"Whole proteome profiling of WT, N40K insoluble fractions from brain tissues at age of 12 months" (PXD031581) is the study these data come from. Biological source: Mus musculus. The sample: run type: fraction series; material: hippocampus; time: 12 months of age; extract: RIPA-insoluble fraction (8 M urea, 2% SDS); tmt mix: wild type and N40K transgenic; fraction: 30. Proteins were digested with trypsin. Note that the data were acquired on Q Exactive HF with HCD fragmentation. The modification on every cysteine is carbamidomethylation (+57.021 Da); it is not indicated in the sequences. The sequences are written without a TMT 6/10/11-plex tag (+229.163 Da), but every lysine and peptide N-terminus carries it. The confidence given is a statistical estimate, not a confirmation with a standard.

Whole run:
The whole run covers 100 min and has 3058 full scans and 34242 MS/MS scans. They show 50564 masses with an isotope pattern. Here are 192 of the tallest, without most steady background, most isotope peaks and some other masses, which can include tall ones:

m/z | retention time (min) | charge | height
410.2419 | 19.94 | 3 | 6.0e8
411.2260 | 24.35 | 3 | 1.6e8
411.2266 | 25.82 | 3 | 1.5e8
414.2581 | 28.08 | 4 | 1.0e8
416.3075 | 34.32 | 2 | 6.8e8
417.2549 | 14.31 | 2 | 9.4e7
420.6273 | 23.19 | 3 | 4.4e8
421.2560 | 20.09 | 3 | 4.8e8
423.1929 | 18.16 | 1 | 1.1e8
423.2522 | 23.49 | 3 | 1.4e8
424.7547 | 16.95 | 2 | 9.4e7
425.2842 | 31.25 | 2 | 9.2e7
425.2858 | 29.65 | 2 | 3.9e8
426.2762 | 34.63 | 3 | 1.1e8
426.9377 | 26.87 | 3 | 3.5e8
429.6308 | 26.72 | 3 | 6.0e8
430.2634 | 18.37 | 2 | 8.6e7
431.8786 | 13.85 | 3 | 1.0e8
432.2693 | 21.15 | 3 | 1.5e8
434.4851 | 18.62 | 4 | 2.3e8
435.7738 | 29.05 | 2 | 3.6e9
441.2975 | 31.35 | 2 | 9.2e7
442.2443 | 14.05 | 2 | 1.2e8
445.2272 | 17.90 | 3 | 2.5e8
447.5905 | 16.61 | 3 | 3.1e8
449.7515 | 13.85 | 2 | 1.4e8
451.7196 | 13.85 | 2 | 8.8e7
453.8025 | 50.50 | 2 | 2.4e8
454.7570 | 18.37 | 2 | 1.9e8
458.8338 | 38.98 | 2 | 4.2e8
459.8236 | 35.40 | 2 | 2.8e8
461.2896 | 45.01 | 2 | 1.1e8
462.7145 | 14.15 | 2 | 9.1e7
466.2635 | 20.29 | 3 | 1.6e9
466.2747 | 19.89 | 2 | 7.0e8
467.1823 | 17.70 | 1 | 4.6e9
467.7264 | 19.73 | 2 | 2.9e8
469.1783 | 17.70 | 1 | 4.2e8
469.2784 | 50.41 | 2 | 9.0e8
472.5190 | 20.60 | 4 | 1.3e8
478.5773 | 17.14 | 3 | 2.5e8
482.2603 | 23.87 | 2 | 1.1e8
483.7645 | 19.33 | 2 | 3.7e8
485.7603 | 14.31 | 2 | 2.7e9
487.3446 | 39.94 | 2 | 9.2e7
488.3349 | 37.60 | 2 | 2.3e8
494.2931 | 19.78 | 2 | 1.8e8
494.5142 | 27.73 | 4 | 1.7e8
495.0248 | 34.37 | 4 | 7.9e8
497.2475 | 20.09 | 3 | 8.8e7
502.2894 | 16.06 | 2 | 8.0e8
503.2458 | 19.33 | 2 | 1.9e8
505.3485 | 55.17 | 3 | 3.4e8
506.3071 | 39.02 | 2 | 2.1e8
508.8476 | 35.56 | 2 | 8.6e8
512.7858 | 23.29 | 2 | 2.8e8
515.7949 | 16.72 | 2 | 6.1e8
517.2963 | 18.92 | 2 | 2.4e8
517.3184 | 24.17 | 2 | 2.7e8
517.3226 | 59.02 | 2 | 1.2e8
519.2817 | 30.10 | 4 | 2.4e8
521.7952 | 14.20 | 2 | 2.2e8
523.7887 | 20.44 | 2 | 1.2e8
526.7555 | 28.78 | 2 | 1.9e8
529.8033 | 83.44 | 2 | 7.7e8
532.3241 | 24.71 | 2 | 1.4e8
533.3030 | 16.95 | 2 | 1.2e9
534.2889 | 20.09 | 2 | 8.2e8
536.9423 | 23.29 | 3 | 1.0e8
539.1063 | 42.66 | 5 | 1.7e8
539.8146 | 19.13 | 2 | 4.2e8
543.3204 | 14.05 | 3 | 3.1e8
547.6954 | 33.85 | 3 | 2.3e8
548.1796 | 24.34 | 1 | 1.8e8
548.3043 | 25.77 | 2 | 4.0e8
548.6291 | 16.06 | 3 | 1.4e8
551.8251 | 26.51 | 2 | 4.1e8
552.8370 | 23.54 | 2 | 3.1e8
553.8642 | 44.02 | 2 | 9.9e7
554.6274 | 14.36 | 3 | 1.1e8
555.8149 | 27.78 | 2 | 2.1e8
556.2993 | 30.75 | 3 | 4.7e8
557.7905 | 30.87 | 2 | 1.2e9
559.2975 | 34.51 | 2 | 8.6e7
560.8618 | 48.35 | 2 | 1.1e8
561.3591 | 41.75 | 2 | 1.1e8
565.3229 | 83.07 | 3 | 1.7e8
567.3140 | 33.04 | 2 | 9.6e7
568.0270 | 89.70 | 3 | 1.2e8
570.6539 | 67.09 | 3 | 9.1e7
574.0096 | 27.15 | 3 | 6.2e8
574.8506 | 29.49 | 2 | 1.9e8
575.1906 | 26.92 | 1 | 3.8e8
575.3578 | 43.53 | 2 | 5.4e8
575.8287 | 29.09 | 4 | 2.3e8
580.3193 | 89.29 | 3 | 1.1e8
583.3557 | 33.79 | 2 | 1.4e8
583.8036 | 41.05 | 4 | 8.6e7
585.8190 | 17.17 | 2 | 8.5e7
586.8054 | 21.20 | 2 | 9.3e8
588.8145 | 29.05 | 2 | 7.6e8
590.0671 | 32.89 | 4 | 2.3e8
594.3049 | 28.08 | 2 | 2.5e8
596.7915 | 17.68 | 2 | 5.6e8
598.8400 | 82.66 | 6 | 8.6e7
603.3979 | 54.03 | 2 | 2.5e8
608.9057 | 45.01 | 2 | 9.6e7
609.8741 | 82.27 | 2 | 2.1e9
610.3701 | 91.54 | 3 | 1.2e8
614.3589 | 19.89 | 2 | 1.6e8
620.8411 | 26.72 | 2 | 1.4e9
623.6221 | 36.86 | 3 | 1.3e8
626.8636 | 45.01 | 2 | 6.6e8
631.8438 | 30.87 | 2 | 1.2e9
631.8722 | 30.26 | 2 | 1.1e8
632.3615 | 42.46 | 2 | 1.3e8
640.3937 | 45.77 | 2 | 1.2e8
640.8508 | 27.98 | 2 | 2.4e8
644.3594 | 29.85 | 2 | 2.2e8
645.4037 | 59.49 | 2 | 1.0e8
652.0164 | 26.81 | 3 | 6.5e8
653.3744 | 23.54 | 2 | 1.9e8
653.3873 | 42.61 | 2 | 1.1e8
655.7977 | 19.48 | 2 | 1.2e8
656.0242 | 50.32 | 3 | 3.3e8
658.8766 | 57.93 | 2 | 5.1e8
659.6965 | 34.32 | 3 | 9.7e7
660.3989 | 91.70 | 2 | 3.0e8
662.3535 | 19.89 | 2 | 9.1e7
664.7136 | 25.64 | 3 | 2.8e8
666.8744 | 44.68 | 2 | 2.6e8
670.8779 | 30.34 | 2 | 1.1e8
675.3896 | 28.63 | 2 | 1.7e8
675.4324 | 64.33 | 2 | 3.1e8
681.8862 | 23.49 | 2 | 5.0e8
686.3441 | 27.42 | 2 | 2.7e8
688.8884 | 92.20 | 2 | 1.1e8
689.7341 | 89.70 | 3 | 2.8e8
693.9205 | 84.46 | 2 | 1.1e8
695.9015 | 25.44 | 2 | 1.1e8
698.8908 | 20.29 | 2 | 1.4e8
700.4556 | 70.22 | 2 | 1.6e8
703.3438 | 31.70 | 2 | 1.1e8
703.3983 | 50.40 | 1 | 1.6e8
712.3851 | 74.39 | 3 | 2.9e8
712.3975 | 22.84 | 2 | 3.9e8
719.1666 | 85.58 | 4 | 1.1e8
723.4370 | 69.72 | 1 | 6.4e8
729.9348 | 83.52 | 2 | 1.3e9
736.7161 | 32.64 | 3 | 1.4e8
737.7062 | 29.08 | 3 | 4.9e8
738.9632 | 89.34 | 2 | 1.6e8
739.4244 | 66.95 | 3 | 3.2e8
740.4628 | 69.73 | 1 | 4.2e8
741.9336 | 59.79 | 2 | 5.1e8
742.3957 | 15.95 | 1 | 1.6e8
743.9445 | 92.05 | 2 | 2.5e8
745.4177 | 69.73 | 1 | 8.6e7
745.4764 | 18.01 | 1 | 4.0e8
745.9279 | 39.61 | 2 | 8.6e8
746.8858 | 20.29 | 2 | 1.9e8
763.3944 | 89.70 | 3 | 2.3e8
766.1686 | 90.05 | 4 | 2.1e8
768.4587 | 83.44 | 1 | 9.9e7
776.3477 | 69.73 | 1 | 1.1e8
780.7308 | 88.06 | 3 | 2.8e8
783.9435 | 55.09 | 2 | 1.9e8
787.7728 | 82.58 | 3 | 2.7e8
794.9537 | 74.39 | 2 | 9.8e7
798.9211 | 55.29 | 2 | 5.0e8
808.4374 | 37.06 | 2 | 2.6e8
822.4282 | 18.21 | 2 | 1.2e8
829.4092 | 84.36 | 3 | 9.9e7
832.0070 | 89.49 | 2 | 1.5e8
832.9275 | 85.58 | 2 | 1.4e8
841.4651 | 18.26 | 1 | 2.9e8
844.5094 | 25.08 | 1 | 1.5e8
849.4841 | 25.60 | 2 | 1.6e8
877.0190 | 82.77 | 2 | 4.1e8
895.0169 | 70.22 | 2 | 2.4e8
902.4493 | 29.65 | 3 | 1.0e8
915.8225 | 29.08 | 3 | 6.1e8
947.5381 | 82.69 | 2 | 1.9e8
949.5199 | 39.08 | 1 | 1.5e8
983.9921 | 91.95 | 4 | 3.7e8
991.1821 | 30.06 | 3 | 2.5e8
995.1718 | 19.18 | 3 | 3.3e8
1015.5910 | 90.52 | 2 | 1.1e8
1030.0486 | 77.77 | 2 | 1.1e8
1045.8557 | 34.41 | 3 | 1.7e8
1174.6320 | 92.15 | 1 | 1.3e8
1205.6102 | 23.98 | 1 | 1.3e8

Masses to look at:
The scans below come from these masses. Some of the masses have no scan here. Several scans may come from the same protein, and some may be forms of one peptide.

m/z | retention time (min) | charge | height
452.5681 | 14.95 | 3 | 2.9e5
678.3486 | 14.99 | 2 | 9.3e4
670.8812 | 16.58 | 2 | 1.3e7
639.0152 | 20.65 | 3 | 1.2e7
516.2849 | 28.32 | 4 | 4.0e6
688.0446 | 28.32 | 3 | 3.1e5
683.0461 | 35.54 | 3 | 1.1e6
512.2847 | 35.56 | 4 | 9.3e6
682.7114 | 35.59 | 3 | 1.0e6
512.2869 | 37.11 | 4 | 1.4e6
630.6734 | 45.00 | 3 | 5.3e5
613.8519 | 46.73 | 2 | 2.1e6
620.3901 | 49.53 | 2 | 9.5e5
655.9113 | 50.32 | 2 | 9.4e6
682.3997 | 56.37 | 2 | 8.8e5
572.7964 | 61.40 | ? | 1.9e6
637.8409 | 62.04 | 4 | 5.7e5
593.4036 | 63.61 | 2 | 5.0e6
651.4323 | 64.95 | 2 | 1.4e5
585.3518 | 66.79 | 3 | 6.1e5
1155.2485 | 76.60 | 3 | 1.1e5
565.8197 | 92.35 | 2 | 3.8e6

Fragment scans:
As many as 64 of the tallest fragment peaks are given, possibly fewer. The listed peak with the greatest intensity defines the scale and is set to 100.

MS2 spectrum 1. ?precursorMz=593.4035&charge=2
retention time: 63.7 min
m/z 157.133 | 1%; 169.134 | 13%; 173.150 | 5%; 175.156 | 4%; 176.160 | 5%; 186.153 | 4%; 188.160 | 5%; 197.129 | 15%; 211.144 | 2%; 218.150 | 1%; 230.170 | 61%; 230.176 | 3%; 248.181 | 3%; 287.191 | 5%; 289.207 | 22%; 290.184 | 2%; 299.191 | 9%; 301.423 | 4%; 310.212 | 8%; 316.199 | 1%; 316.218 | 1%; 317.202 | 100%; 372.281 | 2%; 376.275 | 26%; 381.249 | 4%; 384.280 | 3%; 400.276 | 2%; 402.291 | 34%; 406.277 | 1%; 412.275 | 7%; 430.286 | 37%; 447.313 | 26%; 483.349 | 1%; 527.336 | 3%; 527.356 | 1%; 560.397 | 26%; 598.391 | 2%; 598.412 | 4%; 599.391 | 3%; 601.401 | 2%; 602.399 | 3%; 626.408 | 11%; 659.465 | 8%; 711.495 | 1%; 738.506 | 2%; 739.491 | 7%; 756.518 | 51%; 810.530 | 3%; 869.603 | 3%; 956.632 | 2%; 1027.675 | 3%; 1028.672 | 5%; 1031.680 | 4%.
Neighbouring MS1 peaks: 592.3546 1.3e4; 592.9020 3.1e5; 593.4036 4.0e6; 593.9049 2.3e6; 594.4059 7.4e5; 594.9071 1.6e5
Peak annotations:
m/z 376.275: y1 +K
m/z 447.313: y2 +A
m/z 560.397: y3 +L
m/z 659.465: y4 +V
m/z 756.518: y5 +P
m/z 869.603: y6 +I
m/z 317.202: b1 +S
m/z 430.286: b2 +I
m/z 527.336: b3 +P
m/z 626.408: b4 +V
m/z 739.491: b5 +L
m/z 810.530: b6 +A
m/z 412.275: b2-H2O
m/z 289.207: a1
m/z 402.291: a2
m/z 598.412: a4
m/z 711.495: a5
m/z 169.134: int(PV-CO)
m/z 197.129: int(PV)
m/z 211.144: int(IP)
m/z 310.212: int(IPV)
m/z 381.249: int(PVLA)
m/z 230.170: cleaved tag
Sequences that fit:
1. SIPVLAK	high

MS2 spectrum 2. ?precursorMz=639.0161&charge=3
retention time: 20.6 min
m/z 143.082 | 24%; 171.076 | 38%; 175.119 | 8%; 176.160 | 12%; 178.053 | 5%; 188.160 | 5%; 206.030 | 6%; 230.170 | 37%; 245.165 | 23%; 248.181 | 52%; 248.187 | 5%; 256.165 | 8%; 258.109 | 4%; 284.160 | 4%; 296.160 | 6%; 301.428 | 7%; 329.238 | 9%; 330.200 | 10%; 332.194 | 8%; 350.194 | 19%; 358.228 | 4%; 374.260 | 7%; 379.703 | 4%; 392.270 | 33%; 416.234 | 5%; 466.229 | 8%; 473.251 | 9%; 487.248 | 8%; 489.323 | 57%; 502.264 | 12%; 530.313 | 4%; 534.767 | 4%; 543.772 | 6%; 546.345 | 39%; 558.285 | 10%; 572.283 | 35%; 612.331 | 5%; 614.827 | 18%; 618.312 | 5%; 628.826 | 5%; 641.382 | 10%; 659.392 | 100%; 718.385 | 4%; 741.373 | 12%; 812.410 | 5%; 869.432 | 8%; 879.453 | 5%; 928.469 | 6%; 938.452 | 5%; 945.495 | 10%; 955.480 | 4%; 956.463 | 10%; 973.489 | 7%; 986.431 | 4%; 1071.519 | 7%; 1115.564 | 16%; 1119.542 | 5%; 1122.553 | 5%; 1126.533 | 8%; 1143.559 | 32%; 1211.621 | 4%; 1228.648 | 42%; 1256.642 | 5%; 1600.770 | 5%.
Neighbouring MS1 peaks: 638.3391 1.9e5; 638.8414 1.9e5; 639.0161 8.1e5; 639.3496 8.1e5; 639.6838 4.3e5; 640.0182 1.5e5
Peak annotations:
m/z 489.323: y2 +P(+15.99)K
m/z 245.165: y2 2+
m/z 546.345: y3 +G
m/z 659.392: y4 +P(+15.99)
m/z 330.200: y4 2+
m/z 416.234: b2 +GE
m/z 379.703: b5 2+ +RGE
m/z 973.489: b8 +AGS
m/z 487.248: b8 2+
m/z 543.772: b9 2+ +P(+15.99)
m/z 1143.559: b10 +G
m/z 572.283: b10 2+
m/z 1256.642: b11 +I
m/z 628.826: b11 2+
m/z 641.382: y4-H2O
m/z 612.331: b4-NH3
m/z 741.373: b5-NH3
m/z 812.410: b6-NH3
m/z 869.432: b7-NH3
m/z 955.480: b8-H2O
m/z 956.463: b8-NH3
m/z 534.767: b9-H2O 2+
m/z 1126.533: b10-NH3
m/z 945.495: a8
m/z 1115.564: a10
m/z 1228.648: a11
m/z 143.082: int(P(+15.99)G-CO)
m/z 171.076: int(P(+15.99)G)
m/z 258.109: int(GEA)
m/z 284.160: int(P(+15.99)GI)
m/z 230.170: cleaved tag
Sequences that fit:
1. GERGEAGSP(+15.99)GIP(+15.99)GP(+15.99)K	fairly high

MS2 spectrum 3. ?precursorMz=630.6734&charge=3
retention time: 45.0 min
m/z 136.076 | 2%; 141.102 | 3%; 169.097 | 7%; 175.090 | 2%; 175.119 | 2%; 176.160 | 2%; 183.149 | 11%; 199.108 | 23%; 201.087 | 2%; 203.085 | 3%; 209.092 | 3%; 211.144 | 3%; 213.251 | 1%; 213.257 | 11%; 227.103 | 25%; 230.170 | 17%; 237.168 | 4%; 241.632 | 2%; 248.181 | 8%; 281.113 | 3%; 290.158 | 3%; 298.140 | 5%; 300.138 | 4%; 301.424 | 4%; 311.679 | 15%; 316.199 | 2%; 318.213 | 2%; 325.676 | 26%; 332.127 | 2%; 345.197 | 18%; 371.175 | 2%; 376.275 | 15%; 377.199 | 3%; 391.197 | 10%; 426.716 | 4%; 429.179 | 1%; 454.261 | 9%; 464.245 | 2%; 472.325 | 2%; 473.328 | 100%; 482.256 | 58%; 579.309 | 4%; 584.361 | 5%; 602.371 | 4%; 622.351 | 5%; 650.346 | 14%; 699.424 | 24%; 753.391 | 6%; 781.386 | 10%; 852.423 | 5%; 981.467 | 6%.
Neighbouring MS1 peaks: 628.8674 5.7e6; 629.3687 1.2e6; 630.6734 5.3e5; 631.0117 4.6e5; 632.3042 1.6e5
Peak annotations:
m/z 376.275: y1 +K
m/z 473.328: y2 +P
m/z 237.168: y2 2+
m/z 602.371: y3 +E
m/z 699.424: y4 +P
m/z 345.197: b1 +D
m/z 482.256: b2 +H
m/z 241.632: b2 2+
m/z 579.309: b3 +P
m/z 290.158: b3 2+
m/z 650.346: b4 +A
m/z 325.676: b4 2+
m/z 781.386: b5 +M
m/z 391.197: b5 2+
m/z 852.423: b6 +A
m/z 426.716: b6 2+
m/z 981.467: b7 +E
m/z 584.361: y3-H2O
m/z 464.245: b2-H2O
m/z 454.261: a2
m/z 622.351: a4
m/z 753.391: a5
m/z 141.102: int(PA-CO)
m/z 169.097: int(PA)
m/z 175.090: int(AM-CO)
m/z 183.149: int(PL-CO)
m/z 199.108: int(EP-CO)
m/z 201.087: int(AE)
m/z 203.085: int(AM)
m/z 209.092: int(EP-H2O)
m/z 211.144: int(PL)
m/z 227.103: int(EP)
m/z 298.140: int(AEP)
m/z 300.138: int(PAM)
m/z 332.127: int(MAE)
m/z 371.175: int(PAMA)
m/z 429.179: int(MAEP)
m/z 230.170: cleaved tag
Sequences that fit:
1. DHPAMAEPLPEPK	fairly high

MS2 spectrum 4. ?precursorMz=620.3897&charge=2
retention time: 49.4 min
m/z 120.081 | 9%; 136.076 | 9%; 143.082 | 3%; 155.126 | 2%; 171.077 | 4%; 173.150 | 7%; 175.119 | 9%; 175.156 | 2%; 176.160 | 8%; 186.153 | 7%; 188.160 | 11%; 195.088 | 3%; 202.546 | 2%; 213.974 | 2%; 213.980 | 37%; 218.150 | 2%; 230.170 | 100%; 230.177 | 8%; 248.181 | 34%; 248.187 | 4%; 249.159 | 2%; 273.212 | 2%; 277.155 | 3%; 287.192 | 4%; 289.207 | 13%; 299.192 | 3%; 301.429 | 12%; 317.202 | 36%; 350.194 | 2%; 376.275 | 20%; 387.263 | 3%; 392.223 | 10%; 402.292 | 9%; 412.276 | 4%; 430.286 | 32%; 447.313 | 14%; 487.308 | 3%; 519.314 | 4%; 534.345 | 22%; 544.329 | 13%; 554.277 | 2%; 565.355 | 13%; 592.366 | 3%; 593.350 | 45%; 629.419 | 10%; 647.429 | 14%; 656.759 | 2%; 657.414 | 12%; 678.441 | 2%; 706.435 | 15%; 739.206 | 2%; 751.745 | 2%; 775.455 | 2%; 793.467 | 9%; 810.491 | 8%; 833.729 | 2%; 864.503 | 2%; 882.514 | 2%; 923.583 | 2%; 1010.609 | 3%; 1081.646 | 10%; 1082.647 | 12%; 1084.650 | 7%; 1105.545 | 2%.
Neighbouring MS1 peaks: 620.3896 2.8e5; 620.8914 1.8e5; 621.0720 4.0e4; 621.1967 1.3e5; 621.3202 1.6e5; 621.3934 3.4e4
Peak annotations:
m/z 376.275: y1 +K
m/z 447.313: y2 +A
m/z 534.345: y3 +S
m/z 647.429: y4 +L
m/z 810.491: y5 +Y
m/z 923.583: y6 +L
m/z 317.202: b1 +S
m/z 430.286: b2 +L
m/z 593.350: b3 +Y
m/z 706.435: b4 +L
m/z 793.467: b5 +S
m/z 864.503: b6 +A
m/z 629.419: y4-H2O
m/z 412.276: b2-H2O
m/z 775.455: b5-H2O
m/z 289.207: a1
m/z 402.292: a2
m/z 565.355: a3
m/z 678.441: a4
m/z 249.159: int(LY-CO)
m/z 277.155: int(LY)
m/z 136.076: Imm-Y
m/z 230.170: cleaved tag
Sequences that fit:
1. SLYLSAK	high

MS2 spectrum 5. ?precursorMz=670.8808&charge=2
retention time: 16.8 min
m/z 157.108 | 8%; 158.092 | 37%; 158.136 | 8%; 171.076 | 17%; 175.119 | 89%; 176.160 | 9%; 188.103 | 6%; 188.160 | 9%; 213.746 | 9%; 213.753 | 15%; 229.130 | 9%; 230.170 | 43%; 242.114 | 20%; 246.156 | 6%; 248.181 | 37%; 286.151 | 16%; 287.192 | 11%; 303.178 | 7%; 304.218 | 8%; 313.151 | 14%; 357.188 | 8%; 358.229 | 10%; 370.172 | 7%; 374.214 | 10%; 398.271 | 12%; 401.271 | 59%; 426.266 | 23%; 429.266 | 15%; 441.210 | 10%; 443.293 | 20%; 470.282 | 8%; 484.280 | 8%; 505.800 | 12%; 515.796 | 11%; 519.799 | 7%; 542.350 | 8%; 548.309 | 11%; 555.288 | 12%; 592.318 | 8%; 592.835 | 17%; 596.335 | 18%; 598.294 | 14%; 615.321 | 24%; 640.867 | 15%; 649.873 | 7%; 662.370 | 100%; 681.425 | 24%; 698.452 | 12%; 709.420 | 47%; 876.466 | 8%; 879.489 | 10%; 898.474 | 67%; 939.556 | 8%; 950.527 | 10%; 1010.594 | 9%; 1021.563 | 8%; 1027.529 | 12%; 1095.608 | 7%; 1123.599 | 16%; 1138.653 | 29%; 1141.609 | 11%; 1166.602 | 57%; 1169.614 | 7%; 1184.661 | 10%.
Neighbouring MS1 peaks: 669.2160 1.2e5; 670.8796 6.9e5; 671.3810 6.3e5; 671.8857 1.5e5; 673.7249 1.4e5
Peak annotations:
m/z 175.119: y1 +R
m/z 246.156: y2 +A
m/z 303.178: y3 +G
m/z 374.214: y4 +A
m/z 615.321: y7 +P(+15.99)GA
m/z 898.474: y10 +P(+15.99)GL
m/z 287.192: b1 +G
m/z 443.293: b2 +R
m/z 484.280: b8 2+
m/z 519.799: b9 2+ +A
m/z 1095.608: b10 +G
m/z 548.309: b10 2+
m/z 157.108: y1-H2O
m/z 158.092: y1-NH3
m/z 229.130: y2-NH3
m/z 286.151: y3-NH3
m/z 357.188: y4-NH3
m/z 598.294: y7-NH3
m/z 426.266: b2-NH3
m/z 596.335: b4-NH3
m/z 709.420: b5-NH3
m/z 879.489: b7-NH3
m/z 950.527: b8-NH3
m/z 1021.563: b9-NH3
m/z 662.370: parent-NH3 2+
m/z 171.076: int(P(+15.99)G)
m/z 242.114: int(P(+15.99)GA)
m/z 313.151: int(P(+15.99)GAA)
m/z 370.172: int(P(+15.99)GAAG)
m/z 441.210: int(P(+15.99)GAAGA)
m/z 230.170: cleaved tag
Sequences that fit:
1. GRP(+15.99)GLP(+15.99)GAAGAR	medium

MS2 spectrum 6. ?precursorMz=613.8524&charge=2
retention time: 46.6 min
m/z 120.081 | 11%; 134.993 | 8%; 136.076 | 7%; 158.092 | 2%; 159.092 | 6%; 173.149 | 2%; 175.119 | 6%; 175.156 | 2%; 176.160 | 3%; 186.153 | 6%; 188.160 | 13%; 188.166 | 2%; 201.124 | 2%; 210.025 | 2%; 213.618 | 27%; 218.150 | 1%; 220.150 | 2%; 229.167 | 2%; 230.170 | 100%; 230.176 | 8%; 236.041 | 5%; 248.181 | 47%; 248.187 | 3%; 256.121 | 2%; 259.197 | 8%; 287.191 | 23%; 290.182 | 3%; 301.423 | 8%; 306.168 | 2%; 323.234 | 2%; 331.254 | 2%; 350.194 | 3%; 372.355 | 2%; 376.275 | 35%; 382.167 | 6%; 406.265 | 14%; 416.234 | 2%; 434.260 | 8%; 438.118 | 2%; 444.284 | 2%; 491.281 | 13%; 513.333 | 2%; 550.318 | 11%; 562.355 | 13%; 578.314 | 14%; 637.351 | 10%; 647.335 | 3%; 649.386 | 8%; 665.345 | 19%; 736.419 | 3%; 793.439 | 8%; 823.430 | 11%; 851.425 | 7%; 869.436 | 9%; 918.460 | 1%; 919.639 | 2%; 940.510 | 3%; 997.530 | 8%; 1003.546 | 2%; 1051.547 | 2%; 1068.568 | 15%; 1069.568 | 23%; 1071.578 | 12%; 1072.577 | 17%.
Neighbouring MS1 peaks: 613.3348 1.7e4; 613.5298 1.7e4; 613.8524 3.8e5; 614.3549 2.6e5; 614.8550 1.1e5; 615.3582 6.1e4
Peak annotations:
m/z 376.275: y1 +K
m/z 562.355: y2 +W
m/z 649.386: y3 +S
m/z 736.419: y4 +S
m/z 793.439: y5 +G
m/z 940.510: y6 +F
m/z 287.191: b1 +G
m/z 434.260: b2 +F
m/z 491.281: b3 +G
m/z 578.314: b4 +S
m/z 665.345: b5 +S
m/z 851.425: b6 +W
m/z 647.335: b5-H2O
m/z 259.197: a1
m/z 406.265: a2
m/z 550.318: a4
m/z 637.351: a5
m/z 823.430: a6
m/z 120.081: Imm-F
m/z 159.092: Imm-W
m/z 230.170: cleaved tag
Sequences that fit:
1. GFGSSWK	high

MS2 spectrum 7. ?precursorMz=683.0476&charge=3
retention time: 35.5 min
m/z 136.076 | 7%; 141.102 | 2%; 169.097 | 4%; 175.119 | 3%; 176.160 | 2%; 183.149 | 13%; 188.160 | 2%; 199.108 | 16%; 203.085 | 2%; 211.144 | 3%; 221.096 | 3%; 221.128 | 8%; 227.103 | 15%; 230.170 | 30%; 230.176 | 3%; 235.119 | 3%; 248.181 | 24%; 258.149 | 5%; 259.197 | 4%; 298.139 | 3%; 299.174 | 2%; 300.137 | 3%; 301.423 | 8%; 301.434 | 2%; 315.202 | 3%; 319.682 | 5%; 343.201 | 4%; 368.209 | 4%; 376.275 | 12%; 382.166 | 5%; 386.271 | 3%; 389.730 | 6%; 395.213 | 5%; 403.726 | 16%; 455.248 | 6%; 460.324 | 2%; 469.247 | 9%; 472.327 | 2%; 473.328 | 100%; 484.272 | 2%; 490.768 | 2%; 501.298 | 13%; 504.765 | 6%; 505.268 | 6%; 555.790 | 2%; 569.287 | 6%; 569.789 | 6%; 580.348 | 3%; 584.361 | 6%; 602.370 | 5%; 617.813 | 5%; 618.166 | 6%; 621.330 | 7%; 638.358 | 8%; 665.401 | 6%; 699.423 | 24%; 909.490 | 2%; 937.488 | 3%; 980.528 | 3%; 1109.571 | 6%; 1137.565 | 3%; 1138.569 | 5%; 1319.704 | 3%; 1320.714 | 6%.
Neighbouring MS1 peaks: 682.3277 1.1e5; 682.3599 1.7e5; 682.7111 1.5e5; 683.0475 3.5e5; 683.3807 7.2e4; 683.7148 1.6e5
Peak annotations:
m/z 376.275: y1 +K
m/z 473.328: y2 +P
m/z 602.370: y3 +E
m/z 699.423: y4 +P
m/z 386.271: b1 +R
m/z 501.298: b2 +D
m/z 638.358: b3 +H
m/z 319.682: b3 2+
m/z 368.209: b4 2+ +P
m/z 403.726: b5 2+ +A
m/z 937.488: b6 +M
m/z 469.247: b6 2+
m/z 504.765: b7 2+ +A
m/z 1137.565: b8 +E
m/z 569.287: b8 2+
m/z 617.813: b9 2+ +P
m/z 584.361: y3-H2O
m/z 484.272: b2-NH3
m/z 621.330: b3-NH3
m/z 395.213: b5-NH3 2+
m/z 909.490: a6
m/z 1109.571: a8
m/z 141.102: int(PA-CO)
m/z 169.097: int(PA)
m/z 183.149: int(PL-CO)
m/z 199.108: int(EP-CO)
m/z 203.085: int(AM)
m/z 211.144: int(PL)
m/z 227.103: int(EP)
m/z 235.119: int(HP)
m/z 298.139: int(AEP)
m/z 300.137: int(PAM)
m/z 230.170: cleaved tag
m/z 505.268: b7 2+ isotope
m/z 569.789: b8 2+ isotope
m/z 1138.569: b8 isotope
Sequences that fit:
1. RDHPAMAEPLPEPK selected as M+1	high

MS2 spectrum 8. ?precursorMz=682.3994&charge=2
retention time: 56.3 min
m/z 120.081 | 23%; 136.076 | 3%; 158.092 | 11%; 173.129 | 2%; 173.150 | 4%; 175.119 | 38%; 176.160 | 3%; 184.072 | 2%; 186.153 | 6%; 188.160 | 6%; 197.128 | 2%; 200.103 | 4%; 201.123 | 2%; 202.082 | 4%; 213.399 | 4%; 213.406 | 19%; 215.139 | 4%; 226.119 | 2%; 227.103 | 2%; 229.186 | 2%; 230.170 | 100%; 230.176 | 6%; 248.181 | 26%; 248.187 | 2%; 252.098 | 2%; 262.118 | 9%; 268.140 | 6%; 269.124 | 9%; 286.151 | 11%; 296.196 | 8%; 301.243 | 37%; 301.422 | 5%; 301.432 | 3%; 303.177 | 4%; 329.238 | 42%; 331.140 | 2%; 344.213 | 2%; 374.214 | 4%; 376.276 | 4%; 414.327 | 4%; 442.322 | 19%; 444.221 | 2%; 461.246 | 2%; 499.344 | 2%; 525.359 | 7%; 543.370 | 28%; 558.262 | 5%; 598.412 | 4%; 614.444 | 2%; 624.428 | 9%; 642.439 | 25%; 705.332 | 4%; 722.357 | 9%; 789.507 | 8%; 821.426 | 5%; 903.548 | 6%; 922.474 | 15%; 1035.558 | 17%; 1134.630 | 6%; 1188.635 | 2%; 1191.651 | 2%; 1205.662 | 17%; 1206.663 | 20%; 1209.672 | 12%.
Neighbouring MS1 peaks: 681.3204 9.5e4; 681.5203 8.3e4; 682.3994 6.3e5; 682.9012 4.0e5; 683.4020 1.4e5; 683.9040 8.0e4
Peak annotations:
m/z 175.119: y1 +R
m/z 303.177: y2 +Q
m/z 374.214: y3 +A
m/z 461.246: y4 +S
m/z 722.357: y6 +FN
m/z 821.426: y7 +V
m/z 922.474: y8 +T
m/z 1035.558: y9 +I
m/z 329.238: b1 +V
m/z 442.322: b2 +I
m/z 543.370: b3 +T
m/z 642.439: b4 +V
m/z 789.507: b5 +F
m/z 903.548: b6 +N
m/z 158.092: y1-NH3
m/z 286.151: y2-NH3
m/z 444.221: y4-NH3
m/z 558.262: y5-NH3
m/z 705.332: y6-NH3
m/z 525.359: b3-H2O
m/z 624.428: b4-H2O
m/z 301.243: a1
m/z 414.327: a2
m/z 614.444: a4
m/z 173.129: int(TV-CO)
m/z 184.072: int(NS-H2O)
m/z 197.128: int(IT-H2O)
m/z 200.103: int(AQ)
m/z 201.123: int(TV)
m/z 202.082: int(NS)
m/z 215.139: int(IT)
m/z 262.118: int(FN)
m/z 120.081: Imm-F
m/z 230.170: cleaved tag
Sequences that fit:
1. VITVFNSAQR	high

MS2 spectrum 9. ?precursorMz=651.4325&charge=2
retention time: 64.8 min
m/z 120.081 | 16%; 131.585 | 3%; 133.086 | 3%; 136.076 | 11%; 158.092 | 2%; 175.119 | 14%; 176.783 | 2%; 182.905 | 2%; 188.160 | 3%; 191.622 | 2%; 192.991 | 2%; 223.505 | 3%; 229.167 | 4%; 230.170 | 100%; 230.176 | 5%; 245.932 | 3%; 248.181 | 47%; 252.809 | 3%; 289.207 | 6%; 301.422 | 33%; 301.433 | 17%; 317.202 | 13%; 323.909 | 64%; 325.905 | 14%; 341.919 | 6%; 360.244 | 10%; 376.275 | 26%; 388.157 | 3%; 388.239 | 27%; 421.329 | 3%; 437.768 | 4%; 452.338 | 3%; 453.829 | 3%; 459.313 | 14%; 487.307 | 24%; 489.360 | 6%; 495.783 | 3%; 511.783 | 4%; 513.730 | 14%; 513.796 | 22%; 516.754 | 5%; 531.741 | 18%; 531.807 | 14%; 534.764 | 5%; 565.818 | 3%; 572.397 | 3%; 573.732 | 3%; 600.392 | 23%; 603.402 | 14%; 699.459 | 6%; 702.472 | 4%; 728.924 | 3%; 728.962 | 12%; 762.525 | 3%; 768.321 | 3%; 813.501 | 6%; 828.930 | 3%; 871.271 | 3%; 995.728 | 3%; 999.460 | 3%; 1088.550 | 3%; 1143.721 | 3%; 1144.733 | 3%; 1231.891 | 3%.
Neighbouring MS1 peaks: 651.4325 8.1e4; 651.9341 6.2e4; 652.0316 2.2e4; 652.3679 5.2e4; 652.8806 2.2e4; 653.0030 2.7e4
Peak annotations:
m/z 376.275: y1 +K
m/z 489.360: y2 +L
m/z 603.402: y3 +N
m/z 702.472: y4 +V
m/z 317.202: b1 +S
m/z 388.239: b2 +A
m/z 487.307: b3 +V
m/z 600.392: b4 +L
m/z 699.459: b5 +V
m/z 813.501: b6 +N
m/z 289.207: a1
m/z 360.244: a2
m/z 459.313: a3
m/z 572.397: a4
m/z 230.170: cleaved tag
Sequences that fit:
1. SAVLVNLK	high

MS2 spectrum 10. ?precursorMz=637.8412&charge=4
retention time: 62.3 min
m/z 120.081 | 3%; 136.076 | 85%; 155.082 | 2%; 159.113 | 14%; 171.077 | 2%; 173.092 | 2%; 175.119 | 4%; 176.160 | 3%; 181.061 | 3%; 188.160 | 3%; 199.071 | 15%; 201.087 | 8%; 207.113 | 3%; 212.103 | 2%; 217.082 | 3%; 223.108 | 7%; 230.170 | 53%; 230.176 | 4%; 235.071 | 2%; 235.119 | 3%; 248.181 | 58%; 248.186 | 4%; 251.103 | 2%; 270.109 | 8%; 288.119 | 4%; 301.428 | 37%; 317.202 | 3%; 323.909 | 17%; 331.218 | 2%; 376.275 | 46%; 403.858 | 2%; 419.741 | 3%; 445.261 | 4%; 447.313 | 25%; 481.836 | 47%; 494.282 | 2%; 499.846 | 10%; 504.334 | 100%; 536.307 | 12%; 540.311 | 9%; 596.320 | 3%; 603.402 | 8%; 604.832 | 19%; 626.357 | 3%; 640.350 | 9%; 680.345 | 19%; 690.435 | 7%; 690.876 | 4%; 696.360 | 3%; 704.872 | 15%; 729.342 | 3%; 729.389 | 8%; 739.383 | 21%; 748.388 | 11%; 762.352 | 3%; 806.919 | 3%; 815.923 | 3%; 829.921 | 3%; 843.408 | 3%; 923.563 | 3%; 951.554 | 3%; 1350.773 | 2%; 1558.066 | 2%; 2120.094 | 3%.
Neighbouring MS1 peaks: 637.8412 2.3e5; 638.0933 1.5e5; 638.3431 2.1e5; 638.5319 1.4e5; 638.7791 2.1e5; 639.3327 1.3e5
Peak annotations:
m/z 376.275: y1 +K
m/z 447.313: y2 +A
m/z 504.334: y3 +G
m/z 603.402: y4 +V
m/z 690.435: y5 +S
m/z 419.741: b5 2+
m/z 951.554: b6 +I
m/z 540.311: b7 2+ +Q
m/z 604.832: b8 2+ +E
m/z 640.350: b9 2+ +A
m/z 704.872: b10 2+ +E
m/z 748.388: b11 2+ +S
m/z 829.921: b12 2+ +Y
m/z 596.320: b8-NH3 2+
m/z 696.360: b10-NH3 2+
m/z 739.383: b11-H2O 2+
m/z 331.218: a1
m/z 923.563: a6
m/z 173.092: int(EA-CO)
m/z 199.071: int(ES-H2O)
m/z 201.087: int(EA)
m/z 217.082: int(ES)
m/z 223.108: int(SY-CO)
m/z 251.103: int(SY)
m/z 270.109: int(AES-H2O)
m/z 288.119: int(AES)
m/z 136.076: Imm-Y
m/z 230.170: cleaved tag
Sequences that fit:
1. ERHVSIQEAESYAESVGAK	high

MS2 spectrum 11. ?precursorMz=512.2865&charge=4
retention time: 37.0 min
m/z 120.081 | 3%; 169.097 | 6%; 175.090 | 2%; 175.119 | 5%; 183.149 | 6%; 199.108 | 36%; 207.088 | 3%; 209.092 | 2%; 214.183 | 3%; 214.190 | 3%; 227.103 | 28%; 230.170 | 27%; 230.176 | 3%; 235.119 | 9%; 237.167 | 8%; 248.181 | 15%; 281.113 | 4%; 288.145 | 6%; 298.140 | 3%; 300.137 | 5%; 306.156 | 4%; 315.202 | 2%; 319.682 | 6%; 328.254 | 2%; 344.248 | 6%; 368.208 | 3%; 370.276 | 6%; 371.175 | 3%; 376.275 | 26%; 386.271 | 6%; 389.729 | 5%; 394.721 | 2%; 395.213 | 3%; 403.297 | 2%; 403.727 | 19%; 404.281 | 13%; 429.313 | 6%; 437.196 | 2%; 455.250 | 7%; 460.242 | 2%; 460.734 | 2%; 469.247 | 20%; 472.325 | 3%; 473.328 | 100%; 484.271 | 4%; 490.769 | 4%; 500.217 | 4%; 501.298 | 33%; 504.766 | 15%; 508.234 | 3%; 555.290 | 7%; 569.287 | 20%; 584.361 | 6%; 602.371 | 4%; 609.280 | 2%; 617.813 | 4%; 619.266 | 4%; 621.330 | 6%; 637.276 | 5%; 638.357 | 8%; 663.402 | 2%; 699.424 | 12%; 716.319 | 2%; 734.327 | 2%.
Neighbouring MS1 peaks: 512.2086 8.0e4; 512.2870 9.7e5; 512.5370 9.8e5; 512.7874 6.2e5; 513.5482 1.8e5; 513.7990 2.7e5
Against scan 3, this peptide measures about 156.12 Da heavier. Recurring here: that scan's y1, y2, y2 2+, y3 and y4. Moved by the same mass, divided by the ion's charge: that scan's b2 2+ to 319.682 (b3 2+ here), b3 2+ to 368.208 (b4 2+ here), b4 2+ to 403.727 (b5 2+ here), b5 2+ to 469.247 (b6 2+ here), b6 2+ to 504.766 (b7 2+ here).
Peak annotations:
m/z 376.275: y1 +K
m/z 473.328: y2 +P
m/z 237.167: y2 2+
m/z 602.371: y3 +E
m/z 699.424: y4 +P
m/z 386.271: b1 +R
m/z 501.298: b2 +D
m/z 638.357: b3 +H
m/z 319.682: b3 2+
m/z 368.208: b4 2+ +P
m/z 403.727: b5 2+ +A
m/z 469.247: b6 2+ +M
m/z 504.766: b7 2+ +A
m/z 569.287: b8 2+ +E
m/z 617.813: b9 2+ +P
m/z 584.361: y3-H2O
m/z 484.271: b2-NH3
m/z 621.330: b3-NH3
m/z 394.721: b5-H2O 2+
m/z 395.213: b5-NH3 2+
m/z 460.242: b6-H2O 2+
m/z 460.734: b6-NH3 2+
m/z 169.097: int(PA)
m/z 199.108: int(EP-CO)
m/z 209.092: int(EP-H2O)
m/z 227.103: int(EP)
m/z 235.119: int(HP)
m/z 298.140: int(AEP)
m/z 300.137: int(PAM)
m/z 306.156: int(HPA)
m/z 371.175: int(PAMA)
m/z 437.196: int(HPAM)
m/z 500.217: int(PAMAE)
m/z 230.170: cleaved tag
Sequences that fit:
1. RDHPAMAEPLPEPK	high

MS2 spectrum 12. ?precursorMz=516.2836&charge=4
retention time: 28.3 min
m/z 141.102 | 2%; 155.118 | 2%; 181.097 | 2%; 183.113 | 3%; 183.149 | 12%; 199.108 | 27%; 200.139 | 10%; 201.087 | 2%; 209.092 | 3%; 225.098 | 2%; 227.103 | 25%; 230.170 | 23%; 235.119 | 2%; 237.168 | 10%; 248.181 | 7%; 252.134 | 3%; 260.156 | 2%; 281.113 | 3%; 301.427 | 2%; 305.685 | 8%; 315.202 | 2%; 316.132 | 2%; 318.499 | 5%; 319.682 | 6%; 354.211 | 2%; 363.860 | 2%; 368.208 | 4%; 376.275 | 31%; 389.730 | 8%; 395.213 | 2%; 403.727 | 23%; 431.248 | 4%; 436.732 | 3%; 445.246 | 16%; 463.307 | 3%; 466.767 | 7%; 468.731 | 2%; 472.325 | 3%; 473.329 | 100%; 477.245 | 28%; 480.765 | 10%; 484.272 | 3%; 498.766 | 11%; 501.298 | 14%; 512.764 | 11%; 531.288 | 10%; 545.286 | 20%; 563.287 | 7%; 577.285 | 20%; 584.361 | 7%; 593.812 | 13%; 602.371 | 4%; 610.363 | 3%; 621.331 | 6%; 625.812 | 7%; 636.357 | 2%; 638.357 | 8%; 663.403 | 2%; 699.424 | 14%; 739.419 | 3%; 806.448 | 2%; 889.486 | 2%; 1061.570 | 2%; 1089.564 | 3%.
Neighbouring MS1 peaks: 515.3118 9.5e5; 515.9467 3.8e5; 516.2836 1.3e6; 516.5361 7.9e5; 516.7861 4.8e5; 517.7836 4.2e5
Against scan 11, the neutral mass is about 15.99 Da heavier. Shared peaks include scan 11's b3 2+, b4 2+, b5 2+, y1, y2, y2 2+, y3 and y4. Moved by the same mass, divided by the ion's charge: scan 11's b6 2+ to 477.245, b7 2+ to 512.764, b8 2+ to 577.285, b9 2+ to 625.812.
Peak annotations:
m/z 376.275: y1 +K
m/z 473.329: y2 +P
m/z 237.168: y2 2+
m/z 602.371: y3 +E
m/z 699.424: y4 +P
m/z 501.298: b2 +RD
m/z 638.357: b3 +H
m/z 319.682: b3 2+
m/z 368.208: b4 2+ +P
m/z 806.448: b5 +A
m/z 403.727: b5 2+
m/z 477.245: b6 2+ +M(+15.99)
m/z 318.499: b6 3+
m/z 512.764: b7 2+ +A
m/z 577.285: b8 2+ +E
m/z 625.812: b9 2+ +P
m/z 584.361: y3-H2O
m/z 484.272: b2-NH3
m/z 621.331: b3-NH3
m/z 395.213: b5-NH3 2+
m/z 889.486: b6-CH4SO
m/z 468.731: b6-NH3 2+
m/z 1089.564: b8-CH4SO
m/z 610.363: a3
m/z 199.108: int(EP-CO)
m/z 201.087: int(AE)
m/z 209.092: int(EP-H2O)
m/z 227.103: int(EP)
m/z 235.119: int(HP)
m/z 316.132: int(PAM(+15.99))
m/z 230.170: cleaved tag
Sequences that fit:
1. RDHPAM(+15.99)AEPLPEPK	high

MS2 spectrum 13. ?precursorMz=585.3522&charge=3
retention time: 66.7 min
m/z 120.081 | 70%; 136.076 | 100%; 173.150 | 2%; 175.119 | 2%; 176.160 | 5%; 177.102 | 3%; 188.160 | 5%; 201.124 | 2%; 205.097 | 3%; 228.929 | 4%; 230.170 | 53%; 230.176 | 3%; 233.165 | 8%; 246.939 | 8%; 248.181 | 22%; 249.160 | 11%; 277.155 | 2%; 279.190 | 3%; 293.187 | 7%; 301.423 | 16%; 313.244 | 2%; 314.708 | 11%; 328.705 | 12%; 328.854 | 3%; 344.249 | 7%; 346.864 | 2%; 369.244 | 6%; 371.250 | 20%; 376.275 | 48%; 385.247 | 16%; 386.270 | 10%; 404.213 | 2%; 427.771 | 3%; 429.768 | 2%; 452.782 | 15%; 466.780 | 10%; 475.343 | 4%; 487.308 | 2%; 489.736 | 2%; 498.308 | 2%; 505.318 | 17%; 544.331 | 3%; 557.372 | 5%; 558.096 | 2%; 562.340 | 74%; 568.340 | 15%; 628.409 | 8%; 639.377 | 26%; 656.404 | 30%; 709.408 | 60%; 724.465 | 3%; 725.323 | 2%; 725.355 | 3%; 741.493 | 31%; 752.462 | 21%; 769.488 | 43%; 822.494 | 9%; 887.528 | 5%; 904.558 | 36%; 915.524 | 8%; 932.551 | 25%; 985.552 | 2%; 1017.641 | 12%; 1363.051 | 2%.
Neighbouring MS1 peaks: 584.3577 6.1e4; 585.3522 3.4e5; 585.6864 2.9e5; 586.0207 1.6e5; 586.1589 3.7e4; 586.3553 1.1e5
Peak annotations:
m/z 376.275: y1 +K
m/z 505.318: y2 +E
m/z 562.340: y3 +G
m/z 709.408: y4 +F
m/z 822.494: y5 +I
m/z 985.552: y6 +Y
m/z 386.270: b1 +R
m/z 293.187: b3 2+ +QA
m/z 656.404: b4 +A
m/z 328.705: b4 2+
m/z 769.488: b5 +L
m/z 385.247: b5 2+
m/z 932.551: b6 +Y
m/z 466.780: b6 2+
m/z 487.308: y2-H2O
m/z 544.331: y3-H2O
m/z 568.340: b3-NH3
m/z 639.377: b4-NH3
m/z 752.462: b5-NH3
m/z 915.524: b6-NH3
m/z 557.372: a3
m/z 628.409: a4
m/z 741.493: a5
m/z 904.558: a6
m/z 177.102: int(FG-CO)
m/z 205.097: int(FG)
m/z 249.160: int(LY-CO)
m/z 277.155: int(LY)
m/z 120.081: Imm-F
m/z 136.076: Imm-Y
m/z 230.170: cleaved tag
Sequences that fit:
1. RQAALYIFGEK	high

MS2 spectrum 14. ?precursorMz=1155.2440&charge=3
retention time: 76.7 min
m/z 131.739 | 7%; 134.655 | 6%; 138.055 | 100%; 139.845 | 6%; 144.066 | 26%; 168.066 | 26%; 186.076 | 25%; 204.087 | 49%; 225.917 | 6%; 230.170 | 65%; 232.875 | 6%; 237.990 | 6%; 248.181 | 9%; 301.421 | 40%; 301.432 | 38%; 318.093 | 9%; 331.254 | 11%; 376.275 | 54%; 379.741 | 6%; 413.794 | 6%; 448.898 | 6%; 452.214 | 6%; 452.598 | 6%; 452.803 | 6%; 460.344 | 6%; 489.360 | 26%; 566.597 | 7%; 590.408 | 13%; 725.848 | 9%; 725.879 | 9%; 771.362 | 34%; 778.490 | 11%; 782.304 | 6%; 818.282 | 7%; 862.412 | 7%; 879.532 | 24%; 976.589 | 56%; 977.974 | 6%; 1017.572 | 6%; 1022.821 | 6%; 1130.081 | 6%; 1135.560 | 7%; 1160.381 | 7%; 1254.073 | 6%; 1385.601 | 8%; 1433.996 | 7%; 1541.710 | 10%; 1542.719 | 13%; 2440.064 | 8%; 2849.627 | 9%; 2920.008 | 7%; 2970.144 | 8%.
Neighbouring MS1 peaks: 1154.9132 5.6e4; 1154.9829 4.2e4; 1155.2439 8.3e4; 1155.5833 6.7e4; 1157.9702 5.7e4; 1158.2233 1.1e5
Peak annotations:
m/z 376.275: y1 +K
m/z 489.360: y2 +L
m/z 590.408: y3 +T
m/z 778.490: y5 +ST
m/z 879.532: y6 +T
m/z 976.589: y7 +P
m/z 1541.710: b11
m/z 771.362: b11 2+
m/z 862.412: b13-H2O 2+
m/z 318.093: int(SDD)
m/z 230.170: cleaved tag
m/z 1542.719: b11 isotope
Sequences that fit:
1. VNRPGWNEEDDISVSDDSELPTSTTLK selected as M+1	medium

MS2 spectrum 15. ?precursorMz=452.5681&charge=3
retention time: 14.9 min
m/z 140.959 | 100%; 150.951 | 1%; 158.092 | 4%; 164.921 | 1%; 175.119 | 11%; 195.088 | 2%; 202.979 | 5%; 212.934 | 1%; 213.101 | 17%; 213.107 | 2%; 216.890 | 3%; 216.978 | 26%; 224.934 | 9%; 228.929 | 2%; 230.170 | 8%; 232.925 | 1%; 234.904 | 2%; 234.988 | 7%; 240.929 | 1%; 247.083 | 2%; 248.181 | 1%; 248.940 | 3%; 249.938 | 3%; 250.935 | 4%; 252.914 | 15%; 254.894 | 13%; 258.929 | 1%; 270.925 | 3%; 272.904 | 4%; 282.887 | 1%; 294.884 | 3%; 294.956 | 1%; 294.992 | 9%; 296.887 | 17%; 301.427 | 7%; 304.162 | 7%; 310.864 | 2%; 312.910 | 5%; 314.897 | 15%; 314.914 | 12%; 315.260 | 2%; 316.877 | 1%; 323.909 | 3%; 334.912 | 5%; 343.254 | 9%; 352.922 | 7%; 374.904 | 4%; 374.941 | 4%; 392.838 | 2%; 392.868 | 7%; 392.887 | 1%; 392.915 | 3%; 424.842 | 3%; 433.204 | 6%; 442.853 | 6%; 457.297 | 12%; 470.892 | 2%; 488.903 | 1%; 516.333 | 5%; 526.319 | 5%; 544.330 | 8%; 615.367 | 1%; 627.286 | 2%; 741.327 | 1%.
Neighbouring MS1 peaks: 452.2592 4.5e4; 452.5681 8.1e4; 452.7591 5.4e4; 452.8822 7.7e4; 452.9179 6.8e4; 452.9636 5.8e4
Peak annotations:
m/z 175.119: y1 +R
m/z 304.162: y2 +E
m/z 433.204: y3 +E
m/z 627.286: y5 +GH
m/z 741.327: y6 +N
m/z 343.254: b1 +L
m/z 457.297: b2 +N
m/z 544.330: b3 +S
m/z 615.367: b4 +A
m/z 158.092: y1-NH3
m/z 526.319: b3-H2O
m/z 315.260: a1
m/z 516.333: a3
m/z 230.170: cleaved tag
Sequences that fit:
1. LNSANGHEER	high

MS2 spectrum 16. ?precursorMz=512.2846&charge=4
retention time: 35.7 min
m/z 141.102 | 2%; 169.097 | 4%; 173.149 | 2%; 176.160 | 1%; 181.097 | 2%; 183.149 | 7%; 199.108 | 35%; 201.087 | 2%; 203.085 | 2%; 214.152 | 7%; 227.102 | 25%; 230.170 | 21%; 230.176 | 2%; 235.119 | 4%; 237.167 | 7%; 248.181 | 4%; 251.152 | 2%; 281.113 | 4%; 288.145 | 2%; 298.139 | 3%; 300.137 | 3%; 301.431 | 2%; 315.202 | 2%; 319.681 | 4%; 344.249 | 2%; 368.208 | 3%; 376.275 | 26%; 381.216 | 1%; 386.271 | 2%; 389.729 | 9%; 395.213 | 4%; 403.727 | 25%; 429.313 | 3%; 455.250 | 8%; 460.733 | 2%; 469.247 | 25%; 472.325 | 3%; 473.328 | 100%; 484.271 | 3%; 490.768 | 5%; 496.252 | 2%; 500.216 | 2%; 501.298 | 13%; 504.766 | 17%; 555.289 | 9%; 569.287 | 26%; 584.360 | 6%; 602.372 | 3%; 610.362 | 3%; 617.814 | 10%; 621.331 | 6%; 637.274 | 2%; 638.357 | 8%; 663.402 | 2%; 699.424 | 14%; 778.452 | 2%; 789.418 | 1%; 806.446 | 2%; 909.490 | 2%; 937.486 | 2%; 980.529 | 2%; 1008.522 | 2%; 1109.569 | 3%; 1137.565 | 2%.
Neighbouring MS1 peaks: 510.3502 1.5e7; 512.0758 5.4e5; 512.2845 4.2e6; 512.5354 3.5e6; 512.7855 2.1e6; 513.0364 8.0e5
Same precursor as scan 11. Shared peaks include scan 11's b7 2+, b8 2+, b9 2+, y1, y2, y2 2+, y3 and y4.
Peak annotations:
m/z 376.275: y1 +K
m/z 473.328: y2 +P
m/z 237.167: y2 2+
m/z 602.372: y3 +E
m/z 699.424: y4 +P
m/z 386.271: b1 +R
m/z 501.298: b2 +D
m/z 251.152: b2 2+
m/z 638.357: b3 +H
m/z 319.681: b3 2+
m/z 368.208: b4 2+ +P
m/z 806.446: b5 +A
m/z 403.727: b5 2+
m/z 937.486: b6 +M
m/z 469.247: b6 2+
m/z 1008.522: b7 +A
m/z 504.766: b7 2+
m/z 1137.565: b8 +E
m/z 569.287: b8 2+
m/z 617.814: b9 2+ +P
m/z 584.360: y3-H2O
m/z 484.271: b2-NH3
m/z 621.331: b3-NH3
m/z 789.418: b5-NH3
m/z 395.213: b5-NH3 2+
m/z 460.733: b6-NH3 2+
m/z 496.252: b7-NH3 2+
m/z 610.362: a3
m/z 778.452: a5
m/z 909.490: a6
m/z 980.529: a7
m/z 1109.569: a8
m/z 141.102: int(PA-CO)
m/z 169.097: int(PA)
m/z 199.108: int(EP-CO)
m/z 201.087: int(AE)
m/z 203.085: int(AM)
m/z 227.102: int(EP)
m/z 235.119: int(HP)
m/z 298.139: int(AEP)
m/z 300.137: int(PAM)
m/z 500.216: int(PAMAE)
m/z 230.170: cleaved tag
Sequences that fit:
1. RDHPAMAEPLPEPK	high

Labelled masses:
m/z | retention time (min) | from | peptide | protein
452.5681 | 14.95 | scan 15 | LNSANGHEER | Rbm39
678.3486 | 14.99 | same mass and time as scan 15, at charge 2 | LNSANGHEER | Rbm39
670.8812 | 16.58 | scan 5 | GRP(+15.99)GLP(+15.99)GAAGAR (uncertain) | Col3a1, if the peptide is right
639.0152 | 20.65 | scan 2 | GERGEAGSP(+15.99)GIP(+15.99)GP(+15.99)K | Col3a1
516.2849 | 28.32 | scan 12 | RDHPAM(+15.99)AEPLPEPK | Syngap1
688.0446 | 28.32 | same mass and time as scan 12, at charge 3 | RDHPAM(+15.99)AEPLPEPK | Syngap1
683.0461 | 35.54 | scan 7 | RDHPAMAEPLPEPK selected as M+1 | Syngap1
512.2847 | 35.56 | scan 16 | RDHPAMAEPLPEPK | Syngap1
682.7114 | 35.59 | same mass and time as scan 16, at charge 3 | RDHPAMAEPLPEPK | Syngap1
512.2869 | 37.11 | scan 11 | RDHPAMAEPLPEPK | Syngap1
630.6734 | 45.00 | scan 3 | DHPAMAEPLPEPK | Syngap1
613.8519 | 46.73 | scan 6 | GFGSSWK | Vps52
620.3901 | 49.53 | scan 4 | SLYLSAK | Sbf2
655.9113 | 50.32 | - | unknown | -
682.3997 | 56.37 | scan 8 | VITVFNSAQR | Sbf2
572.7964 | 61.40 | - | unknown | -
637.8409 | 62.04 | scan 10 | ERHVSIQEAESYAESVGAK | Rab21
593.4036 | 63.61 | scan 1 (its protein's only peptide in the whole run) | SIPVLAK | Ube2v2 (rests on one peptide)
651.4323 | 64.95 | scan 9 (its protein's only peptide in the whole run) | SAVLVNLK | Robo2 (rests on one peptide)
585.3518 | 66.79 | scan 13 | RQAALYIFGEK | Sbf2
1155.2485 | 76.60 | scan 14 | VNRPGWNEEDDISVSDDSELPTSTTLK selected as M+1 (uncertain) | Sbf2, if the peptide is right
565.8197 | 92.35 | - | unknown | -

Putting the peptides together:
- Scans 3, 7, 11, 12 and 16: 2 peptides of Ras/Rap GTPase-activating protein SynGAP (Syngap1, F6SEU4). These scans cover residues 1272-1285 of its 1340 residues.
- Scans 4, 8 and 13: 3 peptides of Myotubularin-related protein 13 (Sbf2, E9PXF8). These scans cover residues 540-549, 683-689 and 1335-1345 of its 1872 residues. Scan 14 may belong here too.